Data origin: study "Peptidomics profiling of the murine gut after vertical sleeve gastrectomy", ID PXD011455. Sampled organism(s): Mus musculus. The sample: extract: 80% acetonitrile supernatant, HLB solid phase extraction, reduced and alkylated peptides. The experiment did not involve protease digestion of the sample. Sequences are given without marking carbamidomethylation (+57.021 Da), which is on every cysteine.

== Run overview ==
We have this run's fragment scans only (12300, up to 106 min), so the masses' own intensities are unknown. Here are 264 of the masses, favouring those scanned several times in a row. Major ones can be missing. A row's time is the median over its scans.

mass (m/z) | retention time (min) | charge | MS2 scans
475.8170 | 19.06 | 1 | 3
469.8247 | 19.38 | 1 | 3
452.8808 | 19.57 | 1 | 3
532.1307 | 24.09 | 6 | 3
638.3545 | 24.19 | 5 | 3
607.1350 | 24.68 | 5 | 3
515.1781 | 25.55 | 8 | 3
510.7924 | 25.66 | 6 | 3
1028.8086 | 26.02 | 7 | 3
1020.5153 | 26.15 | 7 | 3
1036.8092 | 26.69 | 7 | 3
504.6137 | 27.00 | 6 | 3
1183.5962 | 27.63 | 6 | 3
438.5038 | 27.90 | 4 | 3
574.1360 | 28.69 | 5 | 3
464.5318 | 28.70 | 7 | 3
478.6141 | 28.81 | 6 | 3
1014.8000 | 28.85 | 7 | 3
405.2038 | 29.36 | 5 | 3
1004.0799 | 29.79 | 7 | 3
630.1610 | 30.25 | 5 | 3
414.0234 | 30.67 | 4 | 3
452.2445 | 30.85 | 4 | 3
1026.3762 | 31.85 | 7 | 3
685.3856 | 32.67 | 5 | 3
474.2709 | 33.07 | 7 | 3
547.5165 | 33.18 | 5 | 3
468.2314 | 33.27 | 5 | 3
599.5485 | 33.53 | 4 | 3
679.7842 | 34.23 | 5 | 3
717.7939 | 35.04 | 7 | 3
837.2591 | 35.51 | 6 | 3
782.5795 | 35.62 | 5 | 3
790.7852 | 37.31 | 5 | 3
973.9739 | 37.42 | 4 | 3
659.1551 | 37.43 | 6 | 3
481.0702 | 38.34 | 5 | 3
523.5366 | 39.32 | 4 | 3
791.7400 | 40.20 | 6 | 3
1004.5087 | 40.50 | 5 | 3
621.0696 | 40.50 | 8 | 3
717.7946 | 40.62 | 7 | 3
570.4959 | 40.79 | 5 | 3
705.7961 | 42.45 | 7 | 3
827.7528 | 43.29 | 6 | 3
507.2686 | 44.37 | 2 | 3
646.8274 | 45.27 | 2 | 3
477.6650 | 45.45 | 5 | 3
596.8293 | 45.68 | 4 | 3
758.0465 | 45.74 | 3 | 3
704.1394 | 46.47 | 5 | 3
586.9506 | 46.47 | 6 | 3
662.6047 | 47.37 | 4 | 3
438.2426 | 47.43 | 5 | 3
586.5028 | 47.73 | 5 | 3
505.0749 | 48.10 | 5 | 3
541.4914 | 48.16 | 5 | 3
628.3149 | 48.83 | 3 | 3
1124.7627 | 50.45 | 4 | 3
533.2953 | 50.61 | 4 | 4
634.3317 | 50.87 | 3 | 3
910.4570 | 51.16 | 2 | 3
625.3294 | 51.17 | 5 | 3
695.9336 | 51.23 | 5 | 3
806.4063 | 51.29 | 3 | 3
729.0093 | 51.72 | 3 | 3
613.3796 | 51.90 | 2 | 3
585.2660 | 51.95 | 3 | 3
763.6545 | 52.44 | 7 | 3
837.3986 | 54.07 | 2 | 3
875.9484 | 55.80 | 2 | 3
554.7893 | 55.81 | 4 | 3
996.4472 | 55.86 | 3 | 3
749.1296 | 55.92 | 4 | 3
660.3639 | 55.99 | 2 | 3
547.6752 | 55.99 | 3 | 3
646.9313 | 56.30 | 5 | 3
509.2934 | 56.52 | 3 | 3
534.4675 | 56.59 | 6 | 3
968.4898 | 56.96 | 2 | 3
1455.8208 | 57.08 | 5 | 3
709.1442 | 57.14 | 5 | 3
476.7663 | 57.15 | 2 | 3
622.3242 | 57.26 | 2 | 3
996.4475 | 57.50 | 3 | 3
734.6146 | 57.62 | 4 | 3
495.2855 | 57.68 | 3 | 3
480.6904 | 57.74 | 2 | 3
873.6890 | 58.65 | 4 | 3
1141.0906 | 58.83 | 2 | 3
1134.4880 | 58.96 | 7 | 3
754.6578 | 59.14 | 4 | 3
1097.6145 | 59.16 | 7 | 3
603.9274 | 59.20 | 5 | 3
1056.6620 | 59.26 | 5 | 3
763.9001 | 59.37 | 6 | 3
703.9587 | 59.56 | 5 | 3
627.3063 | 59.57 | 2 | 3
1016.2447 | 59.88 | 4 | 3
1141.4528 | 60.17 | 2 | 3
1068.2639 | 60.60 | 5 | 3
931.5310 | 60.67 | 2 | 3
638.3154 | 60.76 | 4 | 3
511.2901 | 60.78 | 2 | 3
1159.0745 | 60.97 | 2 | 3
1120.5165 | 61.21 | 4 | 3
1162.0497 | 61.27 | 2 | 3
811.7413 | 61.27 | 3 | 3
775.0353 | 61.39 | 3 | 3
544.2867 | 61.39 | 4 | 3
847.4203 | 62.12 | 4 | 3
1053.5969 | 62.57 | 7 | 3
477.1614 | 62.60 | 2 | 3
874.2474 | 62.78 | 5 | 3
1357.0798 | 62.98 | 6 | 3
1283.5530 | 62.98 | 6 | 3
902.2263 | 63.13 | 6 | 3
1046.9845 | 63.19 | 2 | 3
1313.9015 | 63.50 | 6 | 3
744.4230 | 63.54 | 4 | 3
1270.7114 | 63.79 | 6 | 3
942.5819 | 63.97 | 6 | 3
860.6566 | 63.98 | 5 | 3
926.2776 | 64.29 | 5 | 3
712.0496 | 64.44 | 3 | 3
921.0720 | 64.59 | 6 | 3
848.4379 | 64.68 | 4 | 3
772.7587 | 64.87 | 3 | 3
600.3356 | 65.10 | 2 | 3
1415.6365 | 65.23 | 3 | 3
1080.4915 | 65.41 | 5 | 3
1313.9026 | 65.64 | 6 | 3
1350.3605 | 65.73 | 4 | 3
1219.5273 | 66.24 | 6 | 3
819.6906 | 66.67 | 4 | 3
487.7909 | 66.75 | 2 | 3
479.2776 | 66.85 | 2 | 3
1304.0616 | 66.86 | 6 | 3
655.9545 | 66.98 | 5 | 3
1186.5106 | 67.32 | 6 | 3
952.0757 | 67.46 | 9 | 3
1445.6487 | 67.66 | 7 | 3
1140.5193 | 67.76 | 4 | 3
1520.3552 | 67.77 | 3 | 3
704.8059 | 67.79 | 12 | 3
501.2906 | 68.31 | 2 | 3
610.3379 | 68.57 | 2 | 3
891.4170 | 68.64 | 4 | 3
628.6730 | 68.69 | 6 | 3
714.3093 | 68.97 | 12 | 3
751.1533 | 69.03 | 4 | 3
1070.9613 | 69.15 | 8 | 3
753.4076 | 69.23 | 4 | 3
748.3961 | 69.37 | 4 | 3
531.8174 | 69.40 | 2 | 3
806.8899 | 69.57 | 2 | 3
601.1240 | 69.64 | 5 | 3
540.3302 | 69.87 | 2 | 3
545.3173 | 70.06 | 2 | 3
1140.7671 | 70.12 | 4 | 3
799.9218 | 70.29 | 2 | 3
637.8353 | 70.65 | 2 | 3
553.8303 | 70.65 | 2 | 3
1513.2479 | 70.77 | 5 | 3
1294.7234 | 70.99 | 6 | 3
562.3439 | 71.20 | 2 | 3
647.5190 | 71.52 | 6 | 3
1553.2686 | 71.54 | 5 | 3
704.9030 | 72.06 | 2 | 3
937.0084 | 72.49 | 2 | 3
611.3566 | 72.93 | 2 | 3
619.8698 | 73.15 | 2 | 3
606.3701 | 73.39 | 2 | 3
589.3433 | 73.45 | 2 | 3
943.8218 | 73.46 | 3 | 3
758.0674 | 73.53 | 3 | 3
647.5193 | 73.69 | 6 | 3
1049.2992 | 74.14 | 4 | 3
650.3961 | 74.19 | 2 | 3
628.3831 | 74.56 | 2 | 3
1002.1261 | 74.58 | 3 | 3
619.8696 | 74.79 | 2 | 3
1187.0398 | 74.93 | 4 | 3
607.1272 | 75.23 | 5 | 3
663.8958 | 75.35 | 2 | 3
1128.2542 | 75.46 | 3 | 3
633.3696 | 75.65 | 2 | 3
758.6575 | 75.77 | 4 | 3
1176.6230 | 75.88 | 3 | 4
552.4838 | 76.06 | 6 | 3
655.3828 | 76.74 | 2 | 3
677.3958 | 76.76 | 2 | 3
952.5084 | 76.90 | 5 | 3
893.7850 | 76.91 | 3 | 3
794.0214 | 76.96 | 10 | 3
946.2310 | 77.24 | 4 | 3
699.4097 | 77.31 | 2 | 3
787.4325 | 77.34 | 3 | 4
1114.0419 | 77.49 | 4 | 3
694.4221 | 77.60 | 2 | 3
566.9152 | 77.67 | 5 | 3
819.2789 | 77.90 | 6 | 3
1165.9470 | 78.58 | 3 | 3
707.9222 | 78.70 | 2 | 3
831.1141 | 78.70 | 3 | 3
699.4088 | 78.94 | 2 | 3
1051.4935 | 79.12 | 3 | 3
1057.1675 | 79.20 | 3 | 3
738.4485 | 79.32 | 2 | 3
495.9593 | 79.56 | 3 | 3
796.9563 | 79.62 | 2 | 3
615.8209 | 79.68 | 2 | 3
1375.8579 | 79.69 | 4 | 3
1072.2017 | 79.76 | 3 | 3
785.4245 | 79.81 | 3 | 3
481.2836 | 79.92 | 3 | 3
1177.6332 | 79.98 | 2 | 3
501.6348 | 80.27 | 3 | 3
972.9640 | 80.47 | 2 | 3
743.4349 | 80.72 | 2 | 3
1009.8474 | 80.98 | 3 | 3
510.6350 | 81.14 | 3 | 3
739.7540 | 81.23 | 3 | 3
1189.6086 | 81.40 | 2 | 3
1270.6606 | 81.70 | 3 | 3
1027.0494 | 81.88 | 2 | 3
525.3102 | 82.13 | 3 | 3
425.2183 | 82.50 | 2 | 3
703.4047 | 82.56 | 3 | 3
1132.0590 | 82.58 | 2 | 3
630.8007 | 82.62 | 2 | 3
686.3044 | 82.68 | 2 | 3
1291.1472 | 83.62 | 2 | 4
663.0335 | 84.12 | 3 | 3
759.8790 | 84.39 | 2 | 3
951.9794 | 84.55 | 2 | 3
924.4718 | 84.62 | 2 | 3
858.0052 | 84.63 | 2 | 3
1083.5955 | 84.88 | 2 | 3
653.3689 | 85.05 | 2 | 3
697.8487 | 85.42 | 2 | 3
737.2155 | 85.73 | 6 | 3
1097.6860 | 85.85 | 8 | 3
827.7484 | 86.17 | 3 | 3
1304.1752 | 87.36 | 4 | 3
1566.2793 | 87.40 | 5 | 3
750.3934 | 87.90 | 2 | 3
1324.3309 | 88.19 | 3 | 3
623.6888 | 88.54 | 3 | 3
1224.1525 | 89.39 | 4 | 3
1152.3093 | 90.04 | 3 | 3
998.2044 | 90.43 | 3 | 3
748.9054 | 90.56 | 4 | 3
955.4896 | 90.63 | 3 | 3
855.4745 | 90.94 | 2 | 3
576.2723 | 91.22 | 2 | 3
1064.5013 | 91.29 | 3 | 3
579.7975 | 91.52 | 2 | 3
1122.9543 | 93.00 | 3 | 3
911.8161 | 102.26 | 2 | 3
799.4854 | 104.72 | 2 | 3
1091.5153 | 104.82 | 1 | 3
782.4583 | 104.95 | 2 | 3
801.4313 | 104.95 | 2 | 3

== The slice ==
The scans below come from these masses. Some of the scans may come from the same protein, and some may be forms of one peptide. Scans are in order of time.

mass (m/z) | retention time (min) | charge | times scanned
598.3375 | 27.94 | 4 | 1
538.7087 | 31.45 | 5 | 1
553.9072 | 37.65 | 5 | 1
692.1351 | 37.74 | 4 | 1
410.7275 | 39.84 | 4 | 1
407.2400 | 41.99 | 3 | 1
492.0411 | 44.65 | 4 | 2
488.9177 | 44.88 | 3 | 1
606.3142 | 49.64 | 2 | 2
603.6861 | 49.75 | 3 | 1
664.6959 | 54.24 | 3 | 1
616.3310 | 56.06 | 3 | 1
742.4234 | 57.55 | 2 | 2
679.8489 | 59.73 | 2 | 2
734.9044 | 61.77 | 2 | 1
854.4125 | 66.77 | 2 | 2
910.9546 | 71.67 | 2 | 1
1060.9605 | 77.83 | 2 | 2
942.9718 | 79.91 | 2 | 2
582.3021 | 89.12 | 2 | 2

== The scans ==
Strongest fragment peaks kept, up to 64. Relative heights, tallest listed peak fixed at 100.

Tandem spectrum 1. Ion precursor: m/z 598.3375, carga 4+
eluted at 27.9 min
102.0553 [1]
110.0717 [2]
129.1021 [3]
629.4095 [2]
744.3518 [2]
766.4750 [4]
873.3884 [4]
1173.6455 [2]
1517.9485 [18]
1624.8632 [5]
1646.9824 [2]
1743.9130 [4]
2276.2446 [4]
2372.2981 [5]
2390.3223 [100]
Peak labels: 629.4095 = y5 | 766.4750 = y6 | 1517.9485 = y13 | 1646.9824 = y14 | 744.3518 = b6 | 873.3884 = b7 | 1624.8632 = b14 | 1743.9130 = b15-H2O | 2390.3223 = precursor | 102.0553 = imm(E) | 110.0717 = imm(H)
Peptide call: TREVEEEPGLRSLKHNKRVL
Assignment confidence: low

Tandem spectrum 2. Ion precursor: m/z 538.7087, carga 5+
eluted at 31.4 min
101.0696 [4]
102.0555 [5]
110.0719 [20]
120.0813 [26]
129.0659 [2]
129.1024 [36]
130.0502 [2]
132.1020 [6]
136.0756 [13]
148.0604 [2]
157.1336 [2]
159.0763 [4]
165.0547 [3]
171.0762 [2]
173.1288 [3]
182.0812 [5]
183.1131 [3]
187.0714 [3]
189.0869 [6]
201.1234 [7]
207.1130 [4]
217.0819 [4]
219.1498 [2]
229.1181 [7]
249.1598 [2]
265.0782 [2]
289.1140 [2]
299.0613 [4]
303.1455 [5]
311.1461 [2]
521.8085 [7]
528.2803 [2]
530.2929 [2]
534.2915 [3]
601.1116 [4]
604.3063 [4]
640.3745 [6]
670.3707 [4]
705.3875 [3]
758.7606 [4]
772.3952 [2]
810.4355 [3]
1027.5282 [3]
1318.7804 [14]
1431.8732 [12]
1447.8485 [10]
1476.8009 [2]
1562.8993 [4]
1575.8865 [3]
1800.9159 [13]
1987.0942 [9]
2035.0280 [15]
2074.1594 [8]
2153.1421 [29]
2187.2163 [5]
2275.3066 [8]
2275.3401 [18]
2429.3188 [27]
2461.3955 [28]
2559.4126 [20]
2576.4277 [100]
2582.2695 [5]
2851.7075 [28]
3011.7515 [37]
Peak labels: 303.1455 = y2 | 1447.8485 = y12 | 2275.3401 = y19 | 2461.3955 = y21 | 2576.4277 = y22 | 229.1181 = b2 | 772.3952 = b7 | 670.3707 = b12(2+) | 2559.4126 = y22-NH3 | 201.1234 = a2 | 101.0696 = imm(Q) | 110.0719 = imm(H) | 120.0813 = imm(F)
Peptide call: IDADTKQITQKPKKKLSVLNHHF
Assignment confidence: high

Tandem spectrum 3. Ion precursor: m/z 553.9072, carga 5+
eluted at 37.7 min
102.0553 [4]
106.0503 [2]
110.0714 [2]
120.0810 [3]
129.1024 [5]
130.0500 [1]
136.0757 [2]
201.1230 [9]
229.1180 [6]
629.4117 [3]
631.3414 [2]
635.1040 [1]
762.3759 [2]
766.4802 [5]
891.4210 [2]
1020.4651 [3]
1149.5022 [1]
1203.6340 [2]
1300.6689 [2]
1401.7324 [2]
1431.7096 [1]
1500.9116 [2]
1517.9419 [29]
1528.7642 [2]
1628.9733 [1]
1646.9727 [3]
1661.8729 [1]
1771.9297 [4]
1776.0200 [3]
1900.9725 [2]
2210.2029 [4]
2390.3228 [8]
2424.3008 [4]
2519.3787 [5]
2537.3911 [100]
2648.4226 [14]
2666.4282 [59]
Peak labels: 629.4117 = y5 | 1517.9419 = y13 | 1646.9727 = y14 | 1776.0200 = y15 | 2390.3228 = y20 | 2537.3911 = y21 | 2666.4282 = y22 | 229.1180 = b2 | 762.3759 = b6 | 1500.9116 = y13-NH3 | 1628.9733 = y14-H2O | 2519.3787 = y21-H2O | 2648.4226 = y22-H2O | 201.1230 = a2 | 102.0553 = imm(E) | 110.0714 = imm(H) | 120.0810 = imm(F)
Peptide call: VEFTREVEEEPGLRSLKHNKRVL
Assignment confidence: high

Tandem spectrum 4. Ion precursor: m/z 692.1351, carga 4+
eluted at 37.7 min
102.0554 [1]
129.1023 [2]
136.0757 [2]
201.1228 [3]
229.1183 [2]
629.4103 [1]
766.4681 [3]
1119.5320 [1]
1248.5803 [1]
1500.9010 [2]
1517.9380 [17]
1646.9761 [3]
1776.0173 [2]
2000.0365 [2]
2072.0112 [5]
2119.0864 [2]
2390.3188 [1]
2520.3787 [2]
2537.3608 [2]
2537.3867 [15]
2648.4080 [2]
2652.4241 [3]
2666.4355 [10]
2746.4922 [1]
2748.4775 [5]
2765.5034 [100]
The same neutral mass as scan 3, in a different charge state and at about the same time. Shared peaks include scan 3's b2, y5, y13, y14, y15, y20, y21 and y22.
Peak labels: 629.4103 = y5 | 766.4681 = y6 | 1517.9380 = y13 | 1646.9761 = y14 | 1776.0173 = y15 | 2390.3188 = y20 | 2537.3867 = y21 | 2666.4355 = y22 | 229.1183 = b2 | 1119.5320 = b9 | 1248.5803 = b10 | 2000.0365 = b17 | 1500.9010 = y13-NH3 | 2520.3787 = y21-NH3 | 2648.4080 = y22-H2O | 2119.0864 = b18-H2O | 201.1228 = a2 | 2765.5034 = precursor | 102.0554 = imm(E)
Peptide call: VEFTREVEEEPGLRSLKHNKRVL
Assignment confidence: high

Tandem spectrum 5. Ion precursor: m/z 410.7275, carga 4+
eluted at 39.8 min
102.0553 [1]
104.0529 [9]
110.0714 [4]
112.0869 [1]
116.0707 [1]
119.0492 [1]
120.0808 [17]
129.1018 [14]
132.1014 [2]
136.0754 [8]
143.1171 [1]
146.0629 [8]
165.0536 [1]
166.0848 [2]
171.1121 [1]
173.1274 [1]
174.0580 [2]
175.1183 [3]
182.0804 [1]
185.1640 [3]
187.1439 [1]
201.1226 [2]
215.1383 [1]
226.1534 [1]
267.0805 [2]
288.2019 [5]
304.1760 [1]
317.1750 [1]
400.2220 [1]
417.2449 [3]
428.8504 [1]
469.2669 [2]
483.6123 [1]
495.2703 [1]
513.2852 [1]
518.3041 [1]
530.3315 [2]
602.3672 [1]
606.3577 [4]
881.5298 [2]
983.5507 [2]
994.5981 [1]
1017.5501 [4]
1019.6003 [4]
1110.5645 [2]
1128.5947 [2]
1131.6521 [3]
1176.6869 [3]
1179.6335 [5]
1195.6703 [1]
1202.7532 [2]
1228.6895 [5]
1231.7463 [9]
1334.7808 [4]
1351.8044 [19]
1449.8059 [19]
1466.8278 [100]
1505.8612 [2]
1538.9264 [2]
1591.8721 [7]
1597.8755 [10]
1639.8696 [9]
Peak labels: 175.1183 = y1 | 288.2019 = y2 | 417.2449 = y3 | 530.3315 = y4 | 1351.8044 = y10 | 1466.8278 = y11 | 174.0580 = b1 | 1110.5645 = b8 | 400.2220 = y3-NH3 | 1202.7532 = y9-H2O | 1334.7808 = y10-NH3 | 1449.8059 = y11-NH3 | 146.0629 = a1 | 102.0553 = imm(E) | 104.0529 = imm(M) | 110.0714 = imm(H) | 112.0869 = imm(R-NH3)
Peptide call: (ac)-MDMKRRIHLELR
Assignment confidence: very high

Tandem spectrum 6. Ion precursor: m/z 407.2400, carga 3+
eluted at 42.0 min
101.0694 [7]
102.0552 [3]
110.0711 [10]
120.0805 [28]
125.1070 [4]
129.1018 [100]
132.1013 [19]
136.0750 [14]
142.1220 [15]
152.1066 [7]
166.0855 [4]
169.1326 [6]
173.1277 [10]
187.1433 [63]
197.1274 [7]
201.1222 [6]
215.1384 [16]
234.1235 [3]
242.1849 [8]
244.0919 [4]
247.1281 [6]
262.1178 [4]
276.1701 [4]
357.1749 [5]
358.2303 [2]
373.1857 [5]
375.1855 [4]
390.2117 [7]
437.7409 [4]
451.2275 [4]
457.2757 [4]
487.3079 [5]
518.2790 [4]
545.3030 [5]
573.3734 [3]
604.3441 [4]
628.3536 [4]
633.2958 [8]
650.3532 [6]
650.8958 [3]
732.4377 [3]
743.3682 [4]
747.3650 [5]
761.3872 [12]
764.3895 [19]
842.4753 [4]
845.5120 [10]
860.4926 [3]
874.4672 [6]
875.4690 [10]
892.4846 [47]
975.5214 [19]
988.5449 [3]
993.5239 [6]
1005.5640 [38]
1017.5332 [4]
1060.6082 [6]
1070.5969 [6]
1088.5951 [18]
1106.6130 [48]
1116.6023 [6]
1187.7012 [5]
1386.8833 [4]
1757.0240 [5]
Peak labels: 132.1013 = y1 | 247.1281 = y2 | 375.1855 = y3 | 650.3532 = y5 | 764.3895 = y6 | 892.4846 = y7 | 1005.5640 = y8 | 1106.6130 = y9 | 215.1384 = b2 | 845.5120 = b7 | 1088.5951 = b9 | 357.1749 = y3-H2O | 747.3650 = y6-NH3 | 874.4672 = y7-H2O | 875.4690 = y7-NH3 | 437.7409 = y7-H2O(2+) | 988.5449 = y8-NH3 | 545.3030 = y9-NH3(2+) | 197.1274 = b2-H2O | 1070.5969 = b9-H2O | 187.1433 = a2 | 1060.6082 = a9 | 234.1235 = internal NF-CO | 242.1849 = internal LK | 244.0919 = internal QD | 262.1178 = internal NF | 276.1701 = internal FK | 390.2117 = internal KNF | 457.2757 = internal TLKN | 101.0694 = imm(Q) | 120.0805 = imm(F)
Peptide call: LTLKNFKQDL
Assignment confidence: very high

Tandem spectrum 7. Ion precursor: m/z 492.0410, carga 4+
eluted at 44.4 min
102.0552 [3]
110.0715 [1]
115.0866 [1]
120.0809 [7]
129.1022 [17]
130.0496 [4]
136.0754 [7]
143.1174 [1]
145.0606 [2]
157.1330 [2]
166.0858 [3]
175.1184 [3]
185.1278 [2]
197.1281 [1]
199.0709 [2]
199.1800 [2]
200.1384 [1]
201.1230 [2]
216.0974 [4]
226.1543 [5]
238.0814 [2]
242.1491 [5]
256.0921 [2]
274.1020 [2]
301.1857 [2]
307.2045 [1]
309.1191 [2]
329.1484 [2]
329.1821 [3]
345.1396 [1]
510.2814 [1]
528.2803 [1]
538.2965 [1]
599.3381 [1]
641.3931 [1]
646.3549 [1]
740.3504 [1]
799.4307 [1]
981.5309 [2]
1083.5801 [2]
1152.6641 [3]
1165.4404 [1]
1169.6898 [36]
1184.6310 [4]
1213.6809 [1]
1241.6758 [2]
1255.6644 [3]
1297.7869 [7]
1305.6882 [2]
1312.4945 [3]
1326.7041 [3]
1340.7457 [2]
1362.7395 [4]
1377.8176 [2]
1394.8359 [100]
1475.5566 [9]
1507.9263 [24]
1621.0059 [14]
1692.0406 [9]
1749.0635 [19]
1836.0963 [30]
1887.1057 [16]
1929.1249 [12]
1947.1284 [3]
Peak labels: 175.1184 = y1 | 1169.6898 = y10 | 1297.7869 = y11 | 1394.8359 = y12 | 1507.9263 = y13 | 1621.0059 = y14 | 1692.0406 = y15 | 1749.0635 = y16 | 1836.0963 = y17 | 130.0496 = b1 | 274.1020 = b3 | 345.1396 = b4 | 1152.6641 = y10-NH3 | 1377.8176 = y12-NH3 | 199.0709 = b2-H2O | 256.0921 = b3-H2O | 102.0552 = a1 | 145.0606 = internal SG | 157.1330 = internal AL-CO | 185.1278 = internal AL | 200.1384 = internal AK | 216.0974 = internal SGA | 226.1543 = internal PK | 242.1491 = internal GAL | 329.1821 = internal SGAL
Peptide call: (ac)-SSGALLPKPQMRGLLAKR
Assignment confidence: very high

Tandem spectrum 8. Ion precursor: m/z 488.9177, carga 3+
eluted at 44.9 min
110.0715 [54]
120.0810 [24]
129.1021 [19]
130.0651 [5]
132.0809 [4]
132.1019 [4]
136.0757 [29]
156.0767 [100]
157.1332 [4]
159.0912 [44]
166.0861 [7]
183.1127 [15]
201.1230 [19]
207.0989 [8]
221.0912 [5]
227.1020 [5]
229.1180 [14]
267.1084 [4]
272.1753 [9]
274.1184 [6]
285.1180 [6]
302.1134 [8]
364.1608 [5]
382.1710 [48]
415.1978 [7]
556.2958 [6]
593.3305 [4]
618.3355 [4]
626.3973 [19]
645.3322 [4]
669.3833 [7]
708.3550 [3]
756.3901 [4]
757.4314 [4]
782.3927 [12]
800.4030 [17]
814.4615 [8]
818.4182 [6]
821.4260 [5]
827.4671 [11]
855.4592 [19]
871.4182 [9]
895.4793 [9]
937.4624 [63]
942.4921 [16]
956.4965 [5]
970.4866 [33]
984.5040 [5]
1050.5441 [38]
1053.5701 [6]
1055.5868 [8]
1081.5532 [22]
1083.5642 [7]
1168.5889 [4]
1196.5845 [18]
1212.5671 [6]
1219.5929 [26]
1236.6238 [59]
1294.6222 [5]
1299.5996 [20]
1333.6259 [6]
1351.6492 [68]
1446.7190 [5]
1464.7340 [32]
Peak labels: 156.0767 = y1 | 285.1180 = y2 | 382.1710 = y3 | 800.4030 = y6 | 937.4624 = y7 | 1050.5441 = y8 | 1236.6238 = y9 | 1351.6492 = y10 | 229.1180 = b2 | 415.1978 = b3 | 984.5040 = b7 | 1083.5642 = b8 | 267.1084 = y2-H2O | 364.1608 = y3-H2O | 782.3927 = y6-H2O | 1219.5929 = y9-NH3 | 1333.6259 = y10-H2O | 201.1230 = a2 | 1464.7340 = precursor | 227.1020 = internal PE | 274.1184 = internal DW-CO | 302.1134 = internal DW | 556.2958 = internal HRYV | 593.3305 = internal WIHR | 110.0715 = imm(H) | 136.0757 = imm(Y) | 159.0912 = imm(W)
Peptide call: LDWIHRYVPEH
Assignment confidence: very high

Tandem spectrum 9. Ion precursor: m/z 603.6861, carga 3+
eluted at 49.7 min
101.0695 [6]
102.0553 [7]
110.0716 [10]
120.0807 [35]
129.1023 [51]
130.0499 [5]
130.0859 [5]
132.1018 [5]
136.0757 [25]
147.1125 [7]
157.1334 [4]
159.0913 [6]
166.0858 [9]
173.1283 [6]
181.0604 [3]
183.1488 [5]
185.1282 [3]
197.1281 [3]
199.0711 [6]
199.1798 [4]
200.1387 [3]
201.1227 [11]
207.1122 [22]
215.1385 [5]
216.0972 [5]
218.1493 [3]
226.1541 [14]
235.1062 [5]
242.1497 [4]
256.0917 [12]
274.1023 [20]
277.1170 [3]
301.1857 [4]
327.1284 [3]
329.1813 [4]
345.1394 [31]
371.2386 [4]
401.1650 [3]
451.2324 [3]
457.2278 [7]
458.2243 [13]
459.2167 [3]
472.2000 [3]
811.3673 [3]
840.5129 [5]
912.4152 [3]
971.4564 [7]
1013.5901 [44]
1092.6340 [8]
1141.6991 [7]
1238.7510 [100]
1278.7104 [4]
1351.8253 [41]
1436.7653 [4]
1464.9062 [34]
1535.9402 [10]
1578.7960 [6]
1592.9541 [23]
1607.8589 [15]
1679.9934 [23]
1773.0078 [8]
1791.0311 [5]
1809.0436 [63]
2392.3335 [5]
Relative to scan 7, the neutral mass is about 156.10 Da lighter. Recurring here: that scan's b1, b3 and b4. Moved by the same mass: that scan's y10 to 1013.5901 (y9 here), y13 to 1351.8253 (y12 here), y14 to 1464.9062 (y13 here), y15 to 1535.9402 (y14 here), y16 to 1592.9541 (y15 here).
Peak labels: 147.1125 = y1 | 218.1493 = y2 | 1013.5901 = y9 | 1351.8253 = y12 | 1464.9062 = y13 | 1535.9402 = y14 | 1592.9541 = y15 | 1679.9934 = y16 | 130.0499 = b1 | 274.1023 = b3 | 345.1394 = b4 | 458.2243 = b5 | 129.1023 = y1-H2O | 130.0859 = y1-NH3 | 200.1387 = y2-H2O | 201.1227 = y2-NH3 | 199.0711 = b2-H2O | 256.0917 = b3-H2O | 327.1284 = b4-H2O | 102.0553 = a1 | 1809.0436 = precursor | 157.1334 = internal AL-CO | 185.1282 = internal AL | 216.0972 = internal SGA | 226.1541 = internal PK | 242.1497 = internal GAL | 329.1813 = internal SGAL | 101.0695 = imm(Q)
Peptide call: (ac)-SSGALLPKPQMRGLLAK
Assignment confidence: very high

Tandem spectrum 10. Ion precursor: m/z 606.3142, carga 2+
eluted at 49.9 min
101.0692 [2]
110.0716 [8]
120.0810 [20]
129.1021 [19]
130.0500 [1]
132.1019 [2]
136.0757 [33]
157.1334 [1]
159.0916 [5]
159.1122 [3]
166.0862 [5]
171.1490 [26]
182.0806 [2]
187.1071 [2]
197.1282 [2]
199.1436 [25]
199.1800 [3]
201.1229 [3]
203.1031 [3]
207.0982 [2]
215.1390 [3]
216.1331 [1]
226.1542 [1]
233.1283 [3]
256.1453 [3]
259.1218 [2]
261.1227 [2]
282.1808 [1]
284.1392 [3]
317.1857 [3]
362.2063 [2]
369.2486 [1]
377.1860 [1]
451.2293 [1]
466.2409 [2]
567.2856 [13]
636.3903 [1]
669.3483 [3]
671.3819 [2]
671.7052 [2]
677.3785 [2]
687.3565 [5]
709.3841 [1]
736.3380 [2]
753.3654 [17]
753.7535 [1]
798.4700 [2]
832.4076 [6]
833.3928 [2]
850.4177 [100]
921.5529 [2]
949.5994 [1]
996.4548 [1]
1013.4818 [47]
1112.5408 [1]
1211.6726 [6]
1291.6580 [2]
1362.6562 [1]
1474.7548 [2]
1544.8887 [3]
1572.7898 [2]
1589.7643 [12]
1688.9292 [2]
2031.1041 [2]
Peak labels: 182.0806 = y1 | 466.2409 = y3 | 567.2856 = y4 | 753.3654 = y5 | 377.1860 = y5(2+) | 850.4177 = y6 | 1013.4818 = y7 | 1112.5408 = y8 | 199.1436 = b2 | 362.2063 = b3 | 736.3380 = y5-NH3 | 832.4076 = y6-H2O | 833.3928 = y6-NH3 | 996.4548 = y7-NH3 | 171.1490 = a2 | 233.1283 = internal YP-CO | 256.1453 = internal PW-CO | 261.1227 = internal YP | 284.1392 = internal PW | 669.3483 = internal PWTQR | 101.0692 = imm(Q) | 136.0757 = imm(Y) | 159.0916 = imm(W)
Peptide call: VVYPWTQRY
Assignment confidence: very high

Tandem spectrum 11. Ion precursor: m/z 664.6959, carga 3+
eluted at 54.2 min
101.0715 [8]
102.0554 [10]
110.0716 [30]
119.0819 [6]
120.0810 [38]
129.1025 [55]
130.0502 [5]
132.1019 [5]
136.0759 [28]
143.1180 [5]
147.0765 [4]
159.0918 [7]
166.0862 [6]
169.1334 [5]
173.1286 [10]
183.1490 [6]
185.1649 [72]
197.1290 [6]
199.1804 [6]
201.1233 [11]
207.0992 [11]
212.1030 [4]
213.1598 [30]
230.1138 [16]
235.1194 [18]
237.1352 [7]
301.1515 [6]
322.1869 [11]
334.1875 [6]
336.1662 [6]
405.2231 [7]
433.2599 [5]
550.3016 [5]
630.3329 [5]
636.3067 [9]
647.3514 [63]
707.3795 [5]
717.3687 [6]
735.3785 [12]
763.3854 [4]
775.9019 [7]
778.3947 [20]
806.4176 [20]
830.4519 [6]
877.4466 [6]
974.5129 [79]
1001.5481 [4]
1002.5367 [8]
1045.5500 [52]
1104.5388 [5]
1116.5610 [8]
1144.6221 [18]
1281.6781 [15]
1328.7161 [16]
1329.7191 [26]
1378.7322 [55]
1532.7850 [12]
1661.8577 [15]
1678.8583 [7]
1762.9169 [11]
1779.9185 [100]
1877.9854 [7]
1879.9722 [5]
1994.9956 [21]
Peak labels: 166.0862 = y1 | 322.1869 = y2 | 550.3016 = y4 | 647.3514 = y5 | 778.3947 = y6 | 974.5129 = y8 | 1045.5500 = y9 | 1144.6221 = y10 | 1281.6781 = y11 | 1378.7322 = y12 | 1678.8583 = y15 | 1779.9185 = y16 | 213.1598 = b2 | 1661.8577 = y15-NH3 | 830.4519 = b8-H2O | 1001.5481 = b10-NH3 | 1328.7161 = b13-NH3 | 185.1649 = a2 | 169.1334 = internal PV-CO | 173.1286 = internal VT-CO | 197.1290 = internal PV | 201.1233 = internal VT | 212.1030 = internal TQ-H2O | 230.1138 = internal TQ | 235.1194 = internal PH | 237.1352 = internal HV | 301.1515 = internal TQA | 334.1875 = internal PHV | 336.1662 = internal TPH | 405.2231 = internal PHVA | 101.0715 = imm(Q) | 110.0716 = imm(H) | 120.0810 = imm(F) | 1329.7191 = b13-NH3+i
Peptide call: LVTQATPHVAPVMPLDRF
Assignment confidence: very high

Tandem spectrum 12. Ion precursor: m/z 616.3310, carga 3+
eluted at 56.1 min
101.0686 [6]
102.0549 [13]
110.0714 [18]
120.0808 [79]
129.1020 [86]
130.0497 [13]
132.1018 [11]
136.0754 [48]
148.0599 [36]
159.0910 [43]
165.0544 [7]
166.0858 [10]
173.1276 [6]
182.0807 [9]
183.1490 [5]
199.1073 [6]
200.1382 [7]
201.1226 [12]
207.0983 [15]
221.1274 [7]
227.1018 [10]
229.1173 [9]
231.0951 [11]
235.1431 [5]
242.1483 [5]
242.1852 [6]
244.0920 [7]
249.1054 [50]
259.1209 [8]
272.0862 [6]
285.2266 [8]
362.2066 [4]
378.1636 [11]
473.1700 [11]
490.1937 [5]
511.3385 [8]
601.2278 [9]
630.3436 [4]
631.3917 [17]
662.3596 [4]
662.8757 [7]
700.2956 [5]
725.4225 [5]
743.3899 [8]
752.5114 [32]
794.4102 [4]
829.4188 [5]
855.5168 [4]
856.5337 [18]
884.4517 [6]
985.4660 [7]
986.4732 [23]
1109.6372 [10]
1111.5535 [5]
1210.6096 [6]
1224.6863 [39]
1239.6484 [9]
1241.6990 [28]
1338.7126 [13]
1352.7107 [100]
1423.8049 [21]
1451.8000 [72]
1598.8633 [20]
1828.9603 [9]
Peak labels: 148.0599 = y1 | 249.1054 = y2 | 242.1852 = b2 | 752.5114 = b7 | 1109.6372 = b10 | 1224.6863 = b11 | 1352.7107 = b12 | 1451.8000 = b13 | 1598.8633 = b14 | 130.0497 = y1-H2O | 231.0951 = y2-H2O | 378.1636 = y3-H2O | 1423.8049 = a13 | 199.1073 = internal PE-CO | 227.1018 = internal PE | 244.0920 = internal DQ | 473.1700 = internal PEMD | 601.2278 = internal PEMDQ | 700.2956 = internal PEMDQV | 102.0549 = imm(E) | 120.0808 = imm(F)
Peptide call: LKGARLIPEMDQVFTE
Assignment confidence: very high

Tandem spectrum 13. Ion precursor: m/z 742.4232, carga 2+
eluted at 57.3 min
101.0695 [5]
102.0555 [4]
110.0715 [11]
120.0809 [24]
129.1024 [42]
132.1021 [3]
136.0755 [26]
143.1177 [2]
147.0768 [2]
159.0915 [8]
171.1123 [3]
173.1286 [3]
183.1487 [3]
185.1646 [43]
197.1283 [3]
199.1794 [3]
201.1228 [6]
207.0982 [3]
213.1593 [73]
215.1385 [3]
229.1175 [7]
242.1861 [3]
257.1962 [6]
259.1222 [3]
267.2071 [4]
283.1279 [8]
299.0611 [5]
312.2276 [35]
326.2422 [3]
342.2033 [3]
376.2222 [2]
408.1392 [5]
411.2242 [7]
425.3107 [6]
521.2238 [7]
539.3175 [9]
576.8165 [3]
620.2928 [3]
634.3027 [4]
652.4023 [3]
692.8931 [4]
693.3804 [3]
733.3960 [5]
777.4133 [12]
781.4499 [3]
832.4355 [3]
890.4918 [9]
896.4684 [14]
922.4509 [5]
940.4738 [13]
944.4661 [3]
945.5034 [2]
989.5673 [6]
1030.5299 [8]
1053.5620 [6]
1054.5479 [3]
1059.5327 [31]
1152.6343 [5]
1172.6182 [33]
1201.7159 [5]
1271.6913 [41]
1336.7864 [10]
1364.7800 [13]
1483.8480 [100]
Peak labels: 283.1279 = y2 | 411.2242 = y3 | 539.3175 = y4 | 652.4023 = y5 | 781.4499 = y6 | 896.4684 = y7 | 1059.5327 = y8 | 1172.6182 = y9 | 1271.6913 = y10 | 692.8931 = y11(2+) | 213.1593 = b2 | 312.2276 = b3 | 425.3107 = b4 | 832.4355 = b7 | 1201.7159 = b10 | 1364.7800 = b11 | 102.0555 = y1-H2O | 185.1646 = a2 | 1336.7864 = a11 | 242.1861 = internal IK | 257.1962 = internal KK | 326.2422 = internal LVL | 376.2222 = internal VLY | 408.1392 = internal YDE | 521.2238 = internal LYDE | 136.0755 = imm(Y)
Peptide call: VLVLYDEIKKYT
Assignment confidence: very high

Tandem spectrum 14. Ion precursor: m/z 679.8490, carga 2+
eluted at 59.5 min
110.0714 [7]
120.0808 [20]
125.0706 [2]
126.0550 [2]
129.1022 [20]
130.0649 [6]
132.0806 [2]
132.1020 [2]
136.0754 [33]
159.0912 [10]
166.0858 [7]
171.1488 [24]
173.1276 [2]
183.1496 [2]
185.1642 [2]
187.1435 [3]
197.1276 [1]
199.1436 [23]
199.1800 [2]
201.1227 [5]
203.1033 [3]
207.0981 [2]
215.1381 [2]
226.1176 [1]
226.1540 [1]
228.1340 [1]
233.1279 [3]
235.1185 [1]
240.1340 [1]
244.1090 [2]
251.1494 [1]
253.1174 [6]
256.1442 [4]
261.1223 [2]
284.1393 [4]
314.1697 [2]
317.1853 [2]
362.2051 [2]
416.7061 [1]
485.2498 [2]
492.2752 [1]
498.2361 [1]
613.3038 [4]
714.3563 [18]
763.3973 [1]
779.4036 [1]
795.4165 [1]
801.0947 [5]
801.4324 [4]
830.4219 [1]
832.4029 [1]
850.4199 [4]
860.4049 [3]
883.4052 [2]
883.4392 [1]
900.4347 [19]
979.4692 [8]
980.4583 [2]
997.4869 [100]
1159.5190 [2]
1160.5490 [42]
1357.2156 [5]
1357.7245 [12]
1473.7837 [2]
Compared with scan 10, the neutral mass is about 147.07 Da heavier. Shared peaks include scan 10's b2 and b3. Moved by the same mass: that scan's y3 to 613.3038 (y4 here), y4 to 714.3563 (y5 here), y5 to 900.4347 (y6 here), y6 to 997.4869 (y7 here), y7 to 1160.5490 (y8 here).
Peak labels: 166.0858 = y1 | 485.2498 = y3 | 613.3038 = y4 | 714.3563 = y5 | 900.4347 = y6 | 997.4869 = y7 | 1160.5490 = y8 | 199.1436 = b2 | 362.2051 = b3 | 883.4052 = y6-NH3 | 979.4692 = y7-H2O | 980.4583 = y7-NH3 | 171.1488 = a2 | 233.1279 = internal YP-CO | 256.1442 = internal PW-CO | 261.1223 = internal YP | 284.1393 = internal PW | 832.4029 = internal PWTQRY | 120.0808 = imm(F) | 136.0754 = imm(Y) | 159.0912 = imm(W)
Peptide call: VVYPWTQRYF
Assignment confidence: very high

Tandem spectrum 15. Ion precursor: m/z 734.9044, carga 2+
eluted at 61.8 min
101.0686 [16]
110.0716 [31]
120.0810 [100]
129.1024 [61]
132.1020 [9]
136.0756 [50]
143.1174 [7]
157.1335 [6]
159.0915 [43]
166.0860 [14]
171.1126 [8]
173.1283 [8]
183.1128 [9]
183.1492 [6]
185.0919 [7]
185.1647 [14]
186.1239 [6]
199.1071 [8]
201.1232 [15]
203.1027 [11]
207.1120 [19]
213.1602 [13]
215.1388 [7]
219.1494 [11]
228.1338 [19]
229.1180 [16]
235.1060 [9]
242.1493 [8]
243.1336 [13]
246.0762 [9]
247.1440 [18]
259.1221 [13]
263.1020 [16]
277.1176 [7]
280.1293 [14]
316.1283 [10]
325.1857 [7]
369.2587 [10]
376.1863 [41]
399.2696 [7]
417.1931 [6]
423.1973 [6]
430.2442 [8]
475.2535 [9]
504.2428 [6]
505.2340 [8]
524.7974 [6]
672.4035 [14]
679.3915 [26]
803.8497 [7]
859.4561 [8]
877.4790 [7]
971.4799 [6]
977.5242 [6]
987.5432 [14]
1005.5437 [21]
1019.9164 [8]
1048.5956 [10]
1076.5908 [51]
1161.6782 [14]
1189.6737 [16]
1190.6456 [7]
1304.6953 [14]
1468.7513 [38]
Peak labels: 166.0860 = y1 | 280.1293 = y2 | 213.1602 = b2 | 369.2587 = b3 | 679.3915 = b5 | 877.4790 = b7 | 1005.5437 = b8 | 1076.5908 = b9 | 1189.6737 = b10 | 263.1020 = y2-NH3 | 376.1863 = y3-NH3 | 430.2442 = b7-H2O(2+) | 987.5432 = b8-H2O | 185.1647 = a2 | 1048.5956 = a9 | 1161.6782 = a10 | 171.1126 = internal PT-CO | 199.1071 = internal PT | 228.1338 = internal LN | 120.0810 = imm(F) | 136.0756 = imm(Y)
Peptide call: VIRYFPTQALNF
Assignment confidence: very high

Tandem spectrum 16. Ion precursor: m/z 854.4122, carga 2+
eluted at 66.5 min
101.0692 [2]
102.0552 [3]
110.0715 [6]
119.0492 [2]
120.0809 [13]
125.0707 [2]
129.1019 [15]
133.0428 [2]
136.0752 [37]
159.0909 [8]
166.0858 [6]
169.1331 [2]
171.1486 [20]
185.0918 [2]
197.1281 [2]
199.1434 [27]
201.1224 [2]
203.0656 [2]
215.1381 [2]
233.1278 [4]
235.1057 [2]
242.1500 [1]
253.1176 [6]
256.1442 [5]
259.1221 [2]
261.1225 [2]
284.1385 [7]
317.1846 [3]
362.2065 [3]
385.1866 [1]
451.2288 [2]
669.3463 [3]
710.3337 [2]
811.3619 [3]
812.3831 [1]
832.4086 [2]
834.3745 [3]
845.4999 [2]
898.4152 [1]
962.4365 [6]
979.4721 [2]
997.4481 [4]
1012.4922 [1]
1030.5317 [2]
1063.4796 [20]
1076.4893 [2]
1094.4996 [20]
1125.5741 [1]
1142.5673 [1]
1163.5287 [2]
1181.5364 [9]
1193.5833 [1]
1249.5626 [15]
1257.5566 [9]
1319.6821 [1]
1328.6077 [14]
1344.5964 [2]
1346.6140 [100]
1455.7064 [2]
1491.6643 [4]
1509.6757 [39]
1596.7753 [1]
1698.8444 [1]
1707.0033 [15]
Compared with scan 14, this peptide measures about 349.13 Da heavier. Recurring here: scan 14's b2, b3 and y1. Moved by the same mass: scan 14's y3 to 834.3745 (y6 here), y4 to 962.4365 (y7 here), y5 to 1063.4796 (y8 here), y6 to 1249.5626 (y9 here), y7 to 1346.6140 (y10 here).
Peak labels: 166.0858 = y1 | 253.1176 = y2 | 834.3745 = y6 | 962.4365 = y7 | 1063.4796 = y8 | 1249.5626 = y9 | 1346.6140 = y10 | 1509.6757 = y11 | 199.1434 = b2 | 362.2065 = b3 | 1455.7064 = b11 | 235.1057 = y2-H2O | 1328.6077 = y10-H2O | 1491.6643 = y11-H2O | 171.1486 = a2 | 203.0656 = internal DS | 233.1278 = internal YP-CO | 256.1442 = internal PW-CO | 261.1225 = internal YP | 284.1385 = internal PW | 385.1866 = internal PWT | 669.3463 = internal PWTQR | 832.4086 = internal PWTQRY | 101.0692 = imm(Q) | 120.0809 = imm(F) | 136.0752 = imm(Y) | 159.0909 = imm(W)
Peptide call: VVYPWTQRYFDSF
Assignment confidence: very high

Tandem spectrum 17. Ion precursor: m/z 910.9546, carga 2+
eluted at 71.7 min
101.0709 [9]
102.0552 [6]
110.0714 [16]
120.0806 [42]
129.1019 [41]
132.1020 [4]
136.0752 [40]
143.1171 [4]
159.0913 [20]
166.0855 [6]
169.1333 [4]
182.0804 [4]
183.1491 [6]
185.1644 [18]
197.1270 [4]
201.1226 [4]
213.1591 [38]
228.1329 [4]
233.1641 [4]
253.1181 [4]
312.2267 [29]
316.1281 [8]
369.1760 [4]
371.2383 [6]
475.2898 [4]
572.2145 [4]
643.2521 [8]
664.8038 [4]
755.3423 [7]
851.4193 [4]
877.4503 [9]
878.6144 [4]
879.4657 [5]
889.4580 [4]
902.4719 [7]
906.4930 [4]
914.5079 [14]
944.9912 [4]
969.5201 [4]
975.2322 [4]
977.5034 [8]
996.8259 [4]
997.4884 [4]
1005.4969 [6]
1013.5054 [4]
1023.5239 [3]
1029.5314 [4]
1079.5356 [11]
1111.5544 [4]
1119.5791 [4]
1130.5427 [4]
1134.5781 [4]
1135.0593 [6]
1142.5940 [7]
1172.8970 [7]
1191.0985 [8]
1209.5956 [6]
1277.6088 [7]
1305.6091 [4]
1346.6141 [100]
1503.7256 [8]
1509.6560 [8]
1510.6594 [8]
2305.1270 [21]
Compared with scan 16, this peptide measures about 113.08 Da heavier. Shared peaks include that scan's y1, y2 and y10. Shifted by that mass: that scan's b2 to 312.2267 (b3 here), b3 to 475.2898 (b4 here).
Peak labels: 166.0855 = y1 | 253.1181 = y2 | 1346.6141 = y10 | 755.3423 = y11(2+) | 213.1591 = b2 | 312.2267 = b3 | 475.2898 = b4 | 664.8038 = y10-H2O(2+) | 969.5201 = b8-H2O | 185.1644 = a2 | 101.0709 = imm(Q) | 120.0806 = imm(F) | 136.0752 = imm(Y) | 159.0913 = imm(W)
Peptide call: LVVYPWTQRYFDSF
Assignment confidence: high

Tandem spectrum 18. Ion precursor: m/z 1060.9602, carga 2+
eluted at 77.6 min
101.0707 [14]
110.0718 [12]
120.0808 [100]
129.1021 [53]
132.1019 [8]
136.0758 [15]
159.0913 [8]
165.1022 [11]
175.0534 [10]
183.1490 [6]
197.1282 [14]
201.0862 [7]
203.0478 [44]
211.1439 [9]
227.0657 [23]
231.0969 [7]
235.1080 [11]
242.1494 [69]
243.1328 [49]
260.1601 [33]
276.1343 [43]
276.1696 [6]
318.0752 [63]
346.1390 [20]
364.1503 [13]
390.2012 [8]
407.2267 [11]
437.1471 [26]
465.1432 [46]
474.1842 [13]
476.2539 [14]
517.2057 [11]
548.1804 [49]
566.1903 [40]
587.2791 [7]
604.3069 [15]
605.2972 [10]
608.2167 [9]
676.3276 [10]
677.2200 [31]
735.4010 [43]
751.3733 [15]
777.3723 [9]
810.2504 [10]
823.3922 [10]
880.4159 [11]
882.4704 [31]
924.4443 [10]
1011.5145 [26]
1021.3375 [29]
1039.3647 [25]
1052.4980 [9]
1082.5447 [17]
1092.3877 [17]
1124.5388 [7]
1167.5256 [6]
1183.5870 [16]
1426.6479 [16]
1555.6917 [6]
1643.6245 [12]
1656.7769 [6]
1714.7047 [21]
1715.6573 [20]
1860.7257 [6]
Peak labels: 132.1019 = y1 | 260.1601 = y2 | 407.2267 = y3 | 735.4010 = y6 | 882.4704 = y7 | 1011.5145 = y8 | 1082.5447 = y9 | 1183.5870 = y10 | 1656.7769 = y14 | 203.0478 = b1 | 318.0752 = b2 | 465.1432 = b3 | 566.1903 = b4 | 810.2504 = b6 | 1039.3647 = b8 | 1714.7047 = b14 | 242.1494 = y2-H2O | 243.1328 = y2-NH3 | 390.2012 = y3-NH3 | 548.1804 = b4-H2O | 677.2200 = b5-H2O | 1092.3877 = b9-H2O | 175.0534 = a1 | 437.1471 = a3 | 201.0862 = internal AE | 231.0969 = internal TE | 276.1343 = internal FQ | 276.1696 = internal FK | 346.1390 = internal DFT-H2O | 364.1503 = internal DFT | 474.1842 = internal TEDQ | 101.0707 = imm(Q) | 120.0808 = imm(F)
Peptide call: (ac)-CDFTEDQTAEFKEAFQL
Assignment confidence: very high

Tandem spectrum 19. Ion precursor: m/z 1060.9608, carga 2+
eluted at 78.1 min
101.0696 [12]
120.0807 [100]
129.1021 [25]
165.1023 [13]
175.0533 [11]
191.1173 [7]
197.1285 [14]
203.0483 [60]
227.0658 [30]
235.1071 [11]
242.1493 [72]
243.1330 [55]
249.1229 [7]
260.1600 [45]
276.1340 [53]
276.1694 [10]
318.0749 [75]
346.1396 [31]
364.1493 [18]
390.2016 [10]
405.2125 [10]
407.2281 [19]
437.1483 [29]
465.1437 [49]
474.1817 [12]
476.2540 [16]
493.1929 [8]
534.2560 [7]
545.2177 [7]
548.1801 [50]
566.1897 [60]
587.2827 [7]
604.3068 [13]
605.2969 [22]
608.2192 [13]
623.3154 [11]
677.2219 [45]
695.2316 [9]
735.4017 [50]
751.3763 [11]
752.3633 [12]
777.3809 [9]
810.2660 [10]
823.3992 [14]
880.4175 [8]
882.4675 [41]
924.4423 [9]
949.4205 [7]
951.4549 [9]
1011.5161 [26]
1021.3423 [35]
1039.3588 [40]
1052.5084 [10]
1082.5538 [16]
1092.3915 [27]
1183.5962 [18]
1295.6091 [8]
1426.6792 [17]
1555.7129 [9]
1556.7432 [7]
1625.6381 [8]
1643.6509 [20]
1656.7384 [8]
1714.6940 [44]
Same precursor as scan 18. Recurring here: scan 18's b14, y2, y3, y6, y7, y8, y9 and y10.
Peak labels: 260.1600 = y2 | 407.2281 = y3 | 735.4017 = y6 | 882.4675 = y7 | 1011.5161 = y8 | 1082.5538 = y9 | 1183.5962 = y10 | 1426.6792 = y12 | 1555.7129 = y13 | 203.0483 = b1 | 318.0749 = b2 | 465.1437 = b3 | 566.1897 = b4 | 695.2316 = b5 | 810.2660 = b6 | 1039.3588 = b8 | 1643.6509 = b13 | 1714.6940 = b14 | 242.1493 = y2-H2O | 243.1330 = y2-NH3 | 390.2016 = y3-NH3 | 548.1801 = b4-H2O | 677.2219 = b5-H2O | 1092.3915 = b9-H2O | 1625.6381 = b13-H2O | 175.0533 = a1 | 437.1483 = a3 | 249.1229 = internal FT | 276.1340 = internal FQ | 276.1694 = internal FK | 346.1396 = internal DFT-H2O | 364.1493 = internal DFT | 405.2125 = internal EFK | 474.1817 = internal TEDQ | 493.1929 = internal DFTE | 534.2560 = internal EFKE | 101.0696 = imm(Q) | 120.0807 = imm(F)
Peptide call: (ac)-CDFTEDQTAEFKEAFQL
Assignment confidence: very high

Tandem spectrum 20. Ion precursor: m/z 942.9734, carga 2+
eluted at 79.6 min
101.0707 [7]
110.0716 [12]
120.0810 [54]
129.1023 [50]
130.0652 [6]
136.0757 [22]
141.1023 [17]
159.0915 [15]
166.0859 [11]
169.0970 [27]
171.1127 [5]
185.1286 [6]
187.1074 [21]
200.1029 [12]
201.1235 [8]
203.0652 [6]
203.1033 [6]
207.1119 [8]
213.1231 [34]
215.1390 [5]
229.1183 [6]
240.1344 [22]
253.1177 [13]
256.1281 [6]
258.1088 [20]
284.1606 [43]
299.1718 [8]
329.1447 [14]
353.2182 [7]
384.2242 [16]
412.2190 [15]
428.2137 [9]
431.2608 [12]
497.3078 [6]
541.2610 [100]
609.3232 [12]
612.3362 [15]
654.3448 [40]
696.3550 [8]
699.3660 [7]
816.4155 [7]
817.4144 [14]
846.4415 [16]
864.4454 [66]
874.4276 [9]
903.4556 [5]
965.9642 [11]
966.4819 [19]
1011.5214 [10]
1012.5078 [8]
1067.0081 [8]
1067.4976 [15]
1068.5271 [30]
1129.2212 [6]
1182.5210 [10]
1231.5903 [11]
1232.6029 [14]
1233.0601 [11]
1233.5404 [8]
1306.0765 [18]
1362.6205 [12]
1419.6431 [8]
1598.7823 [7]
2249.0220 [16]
Peak labels: 166.0859 = y1 | 253.1177 = y2 | 609.3232 = y5 | 696.3550 = y6 | 864.4454 = y8 | 1011.5214 = y9 | 1068.5271 = y10 | 1231.5903 = y11 | 213.1231 = b2 | 284.1606 = b3 | 412.2190 = b4 | 541.2610 = b5 | 654.3448 = b6 | 817.4144 = b7 | 874.4276 = b8 | 846.4415 = y8-H2O | 185.1286 = a2 | 384.2242 = a4 | 141.1023 = internal PA-CO | 169.0970 = internal PA | 171.1127 = internal VA | 200.1029 = internal AQ | 201.1235 = internal LD-CO | 203.0652 = internal DS | 229.1183 = internal LD | 256.1281 = internal PAS | 258.1088 = internal QE | 299.1718 = internal VAQ | 329.1447 = internal AQE | 428.2137 = internal VAQE | 497.3078 = internal PASKL | 612.3362 = internal PASKLD | 101.0707 = imm(Q) | 120.0810 = imm(F) | 136.0757 = imm(Y) | 1232.6029 = y11+i
Peptide call: (ac)-AVAQELYGFPASKLDSF
Assignment confidence: very high

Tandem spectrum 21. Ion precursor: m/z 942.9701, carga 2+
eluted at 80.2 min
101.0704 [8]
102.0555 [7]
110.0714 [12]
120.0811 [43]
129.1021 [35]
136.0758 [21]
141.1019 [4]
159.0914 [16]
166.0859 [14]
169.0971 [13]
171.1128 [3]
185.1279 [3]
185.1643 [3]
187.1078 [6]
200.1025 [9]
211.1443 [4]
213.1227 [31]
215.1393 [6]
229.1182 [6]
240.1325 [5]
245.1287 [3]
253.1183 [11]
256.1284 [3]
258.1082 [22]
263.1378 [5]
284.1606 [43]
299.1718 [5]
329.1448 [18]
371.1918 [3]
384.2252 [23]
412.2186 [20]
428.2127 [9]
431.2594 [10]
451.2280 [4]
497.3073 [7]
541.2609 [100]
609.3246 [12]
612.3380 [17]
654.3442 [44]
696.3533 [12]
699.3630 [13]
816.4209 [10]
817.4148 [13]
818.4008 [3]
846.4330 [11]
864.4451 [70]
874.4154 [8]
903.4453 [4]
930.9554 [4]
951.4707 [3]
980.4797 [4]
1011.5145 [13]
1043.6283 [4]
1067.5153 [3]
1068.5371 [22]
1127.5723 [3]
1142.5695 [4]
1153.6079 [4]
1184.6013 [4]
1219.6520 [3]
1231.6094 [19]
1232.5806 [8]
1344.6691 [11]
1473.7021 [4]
The same precursor as scan 20. The peaks in common include that scan's y1, y2, y5, y6, y8, y9, y10 and y11.
Peak labels: 166.0859 = y1 | 253.1183 = y2 | 609.3246 = y5 | 696.3533 = y6 | 864.4451 = y8 | 1011.5145 = y9 | 1068.5371 = y10 | 1231.6094 = y11 | 1344.6691 = y12 | 213.1227 = b2 | 284.1606 = b3 | 412.2186 = b4 | 541.2609 = b5 | 654.3442 = b6 | 817.4148 = b7 | 846.4330 = y8-H2O | 185.1279 = a2 | 384.2252 = a4 | 141.1019 = internal PA-CO | 169.0971 = internal PA | 171.1128 = internal VA | 200.1025 = internal AQ | 229.1182 = internal LD | 245.1287 = internal FP | 256.1284 = internal PAS | 258.1082 = internal QE | 299.1718 = internal VAQ | 329.1448 = internal AQE | 371.1918 = internal QEL | 428.2127 = internal VAQE | 497.3073 = internal PASKL | 612.3380 = internal PASKLD | 101.0704 = imm(Q) | 102.0555 = imm(E) | 120.0811 = imm(F) | 136.0758 = imm(Y)
Peptide call: (ac)-AVAQELYGFPASKLDSF
Assignment confidence: very high

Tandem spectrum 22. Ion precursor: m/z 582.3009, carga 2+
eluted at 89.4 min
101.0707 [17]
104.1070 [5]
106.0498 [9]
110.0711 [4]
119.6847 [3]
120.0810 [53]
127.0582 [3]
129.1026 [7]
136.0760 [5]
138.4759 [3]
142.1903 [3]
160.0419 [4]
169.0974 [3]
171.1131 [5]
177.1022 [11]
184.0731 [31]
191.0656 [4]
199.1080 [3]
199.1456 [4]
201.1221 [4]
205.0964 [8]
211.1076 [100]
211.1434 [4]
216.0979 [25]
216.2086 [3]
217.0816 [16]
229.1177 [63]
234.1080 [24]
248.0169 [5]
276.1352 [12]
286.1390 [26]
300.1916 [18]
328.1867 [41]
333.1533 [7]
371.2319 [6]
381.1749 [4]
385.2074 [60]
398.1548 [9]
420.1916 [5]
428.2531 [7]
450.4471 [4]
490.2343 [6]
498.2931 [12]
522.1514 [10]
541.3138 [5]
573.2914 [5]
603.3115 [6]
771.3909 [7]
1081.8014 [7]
Peak labels: 106.0498 = y1 | 234.1080 = y2 | 381.1749 = y3 | 229.1177 = b2 | 328.1867 = b3 | 385.2074 = b4 | 498.2931 = b5 | 216.0979 = y2-H2O | 217.0816 = y2-NH3 | 420.1916 = y4-H2O | 211.1076 = b2-H2O | 201.1221 = a2 | 300.1916 = a3 | 573.2914 = precursor-H2O(2+) | 171.1131 = internal GI | 177.1022 = internal GF-CO | 199.1456 = internal VV | 205.0964 = internal GF | 276.1352 = internal FQ | 286.1390 = internal GID | 333.1533 = internal GFQ | 101.0707 = imm(Q) | 120.0810 = imm(F)
Peptide call: (ac)-SVVGIDLGFQS
Assignment confidence: very high

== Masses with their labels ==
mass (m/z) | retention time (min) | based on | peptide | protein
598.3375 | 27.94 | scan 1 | TREVEEEPGLRSLKHNKRVL (uncertain) | Hyou1, if the peptide is right
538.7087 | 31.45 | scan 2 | IDADTKQITQKPKKKLSVLNHHF | Pgap1
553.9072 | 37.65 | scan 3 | VEFTREVEEEPGLRSLKHNKRVL | Hyou1
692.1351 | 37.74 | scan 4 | VEFTREVEEEPGLRSLKHNKRVL | Hyou1
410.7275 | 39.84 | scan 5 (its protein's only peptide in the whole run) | (ac)-MDMKRRIHLELR | Anp32b (rests on one peptide)
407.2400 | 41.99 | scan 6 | LTLKNFKQDL | Pgap1
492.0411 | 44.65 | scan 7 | (ac)-SSGALLPKPQMRGLLAKR | Cox6c
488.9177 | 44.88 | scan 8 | LDWIHRYVPEH | Tpsb2
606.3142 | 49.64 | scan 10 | VVYPWTQRY | Hbb-bs (or a close relative)
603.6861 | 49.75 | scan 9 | (ac)-SSGALLPKPQMRGLLAK | Cox6c
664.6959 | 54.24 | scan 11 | LVTQATPHVAPVMPLDRF | Pgap1
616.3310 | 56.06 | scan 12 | LKGARLIPEMDQVFTE | Hyou1
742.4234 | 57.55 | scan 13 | VLVLYDEIKKYT | Slc25a5
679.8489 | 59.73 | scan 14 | VVYPWTQRYF | Hbb-bs (or a close relative)
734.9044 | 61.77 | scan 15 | VIRYFPTQALNF | Slc25a5 (or a close relative)
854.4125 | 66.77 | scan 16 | VVYPWTQRYFDSF | Hbb-bs (or a close relative)
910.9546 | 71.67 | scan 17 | LVVYPWTQRYFDSF | Hbb-bs (or a close relative)
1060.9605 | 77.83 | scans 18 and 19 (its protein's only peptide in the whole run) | (ac)-CDFTEDQTAEFKEAFQL | Myl6 (rests on one peptide)
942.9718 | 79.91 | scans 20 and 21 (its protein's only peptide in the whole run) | (ac)-AVAQELYGFPASKLDSF | Oasl1 (rests on one peptide)
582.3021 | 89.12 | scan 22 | (ac)-SVVGIDLGFQS | Hspa4

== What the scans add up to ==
- Scans 2, 6 and 11: 3 peptides of GPI inositol-deacylase (Pgap1, Q3UUQ7). These scans cover residues 184-193, 197-214 and 303-325 of its 922 residues.
- Scans 3, 4 and 12: 2 peptides of Hypoxia up-regulated protein 1 (Hyou1, Q9JKR6). These scans cover residues 447-469 and 836-851 of its 999 residues. Scan 1 may belong here too.
- Scans 7 and 9: 2 peptides of Cytochrome c oxidase subunit 6C (Cox6c, Q9CPQ1). These scans cover residues 2-19 of its 76 residues.
- Scans 10, 14, 16 and 17: 4 peptides of Beta-globin (Hbb-bs, A8DUK4). These scans cover residues 33-46 of its 147 residues. Each could also come from a close relative.
- Scans 13 and 15: 2 peptides of ADP/ATP translocase 2 (Slc25a5, P51881). These scans cover residues 78-89 and 287-298 of its 298 residues. 1 of the peptides could also come from a close relative.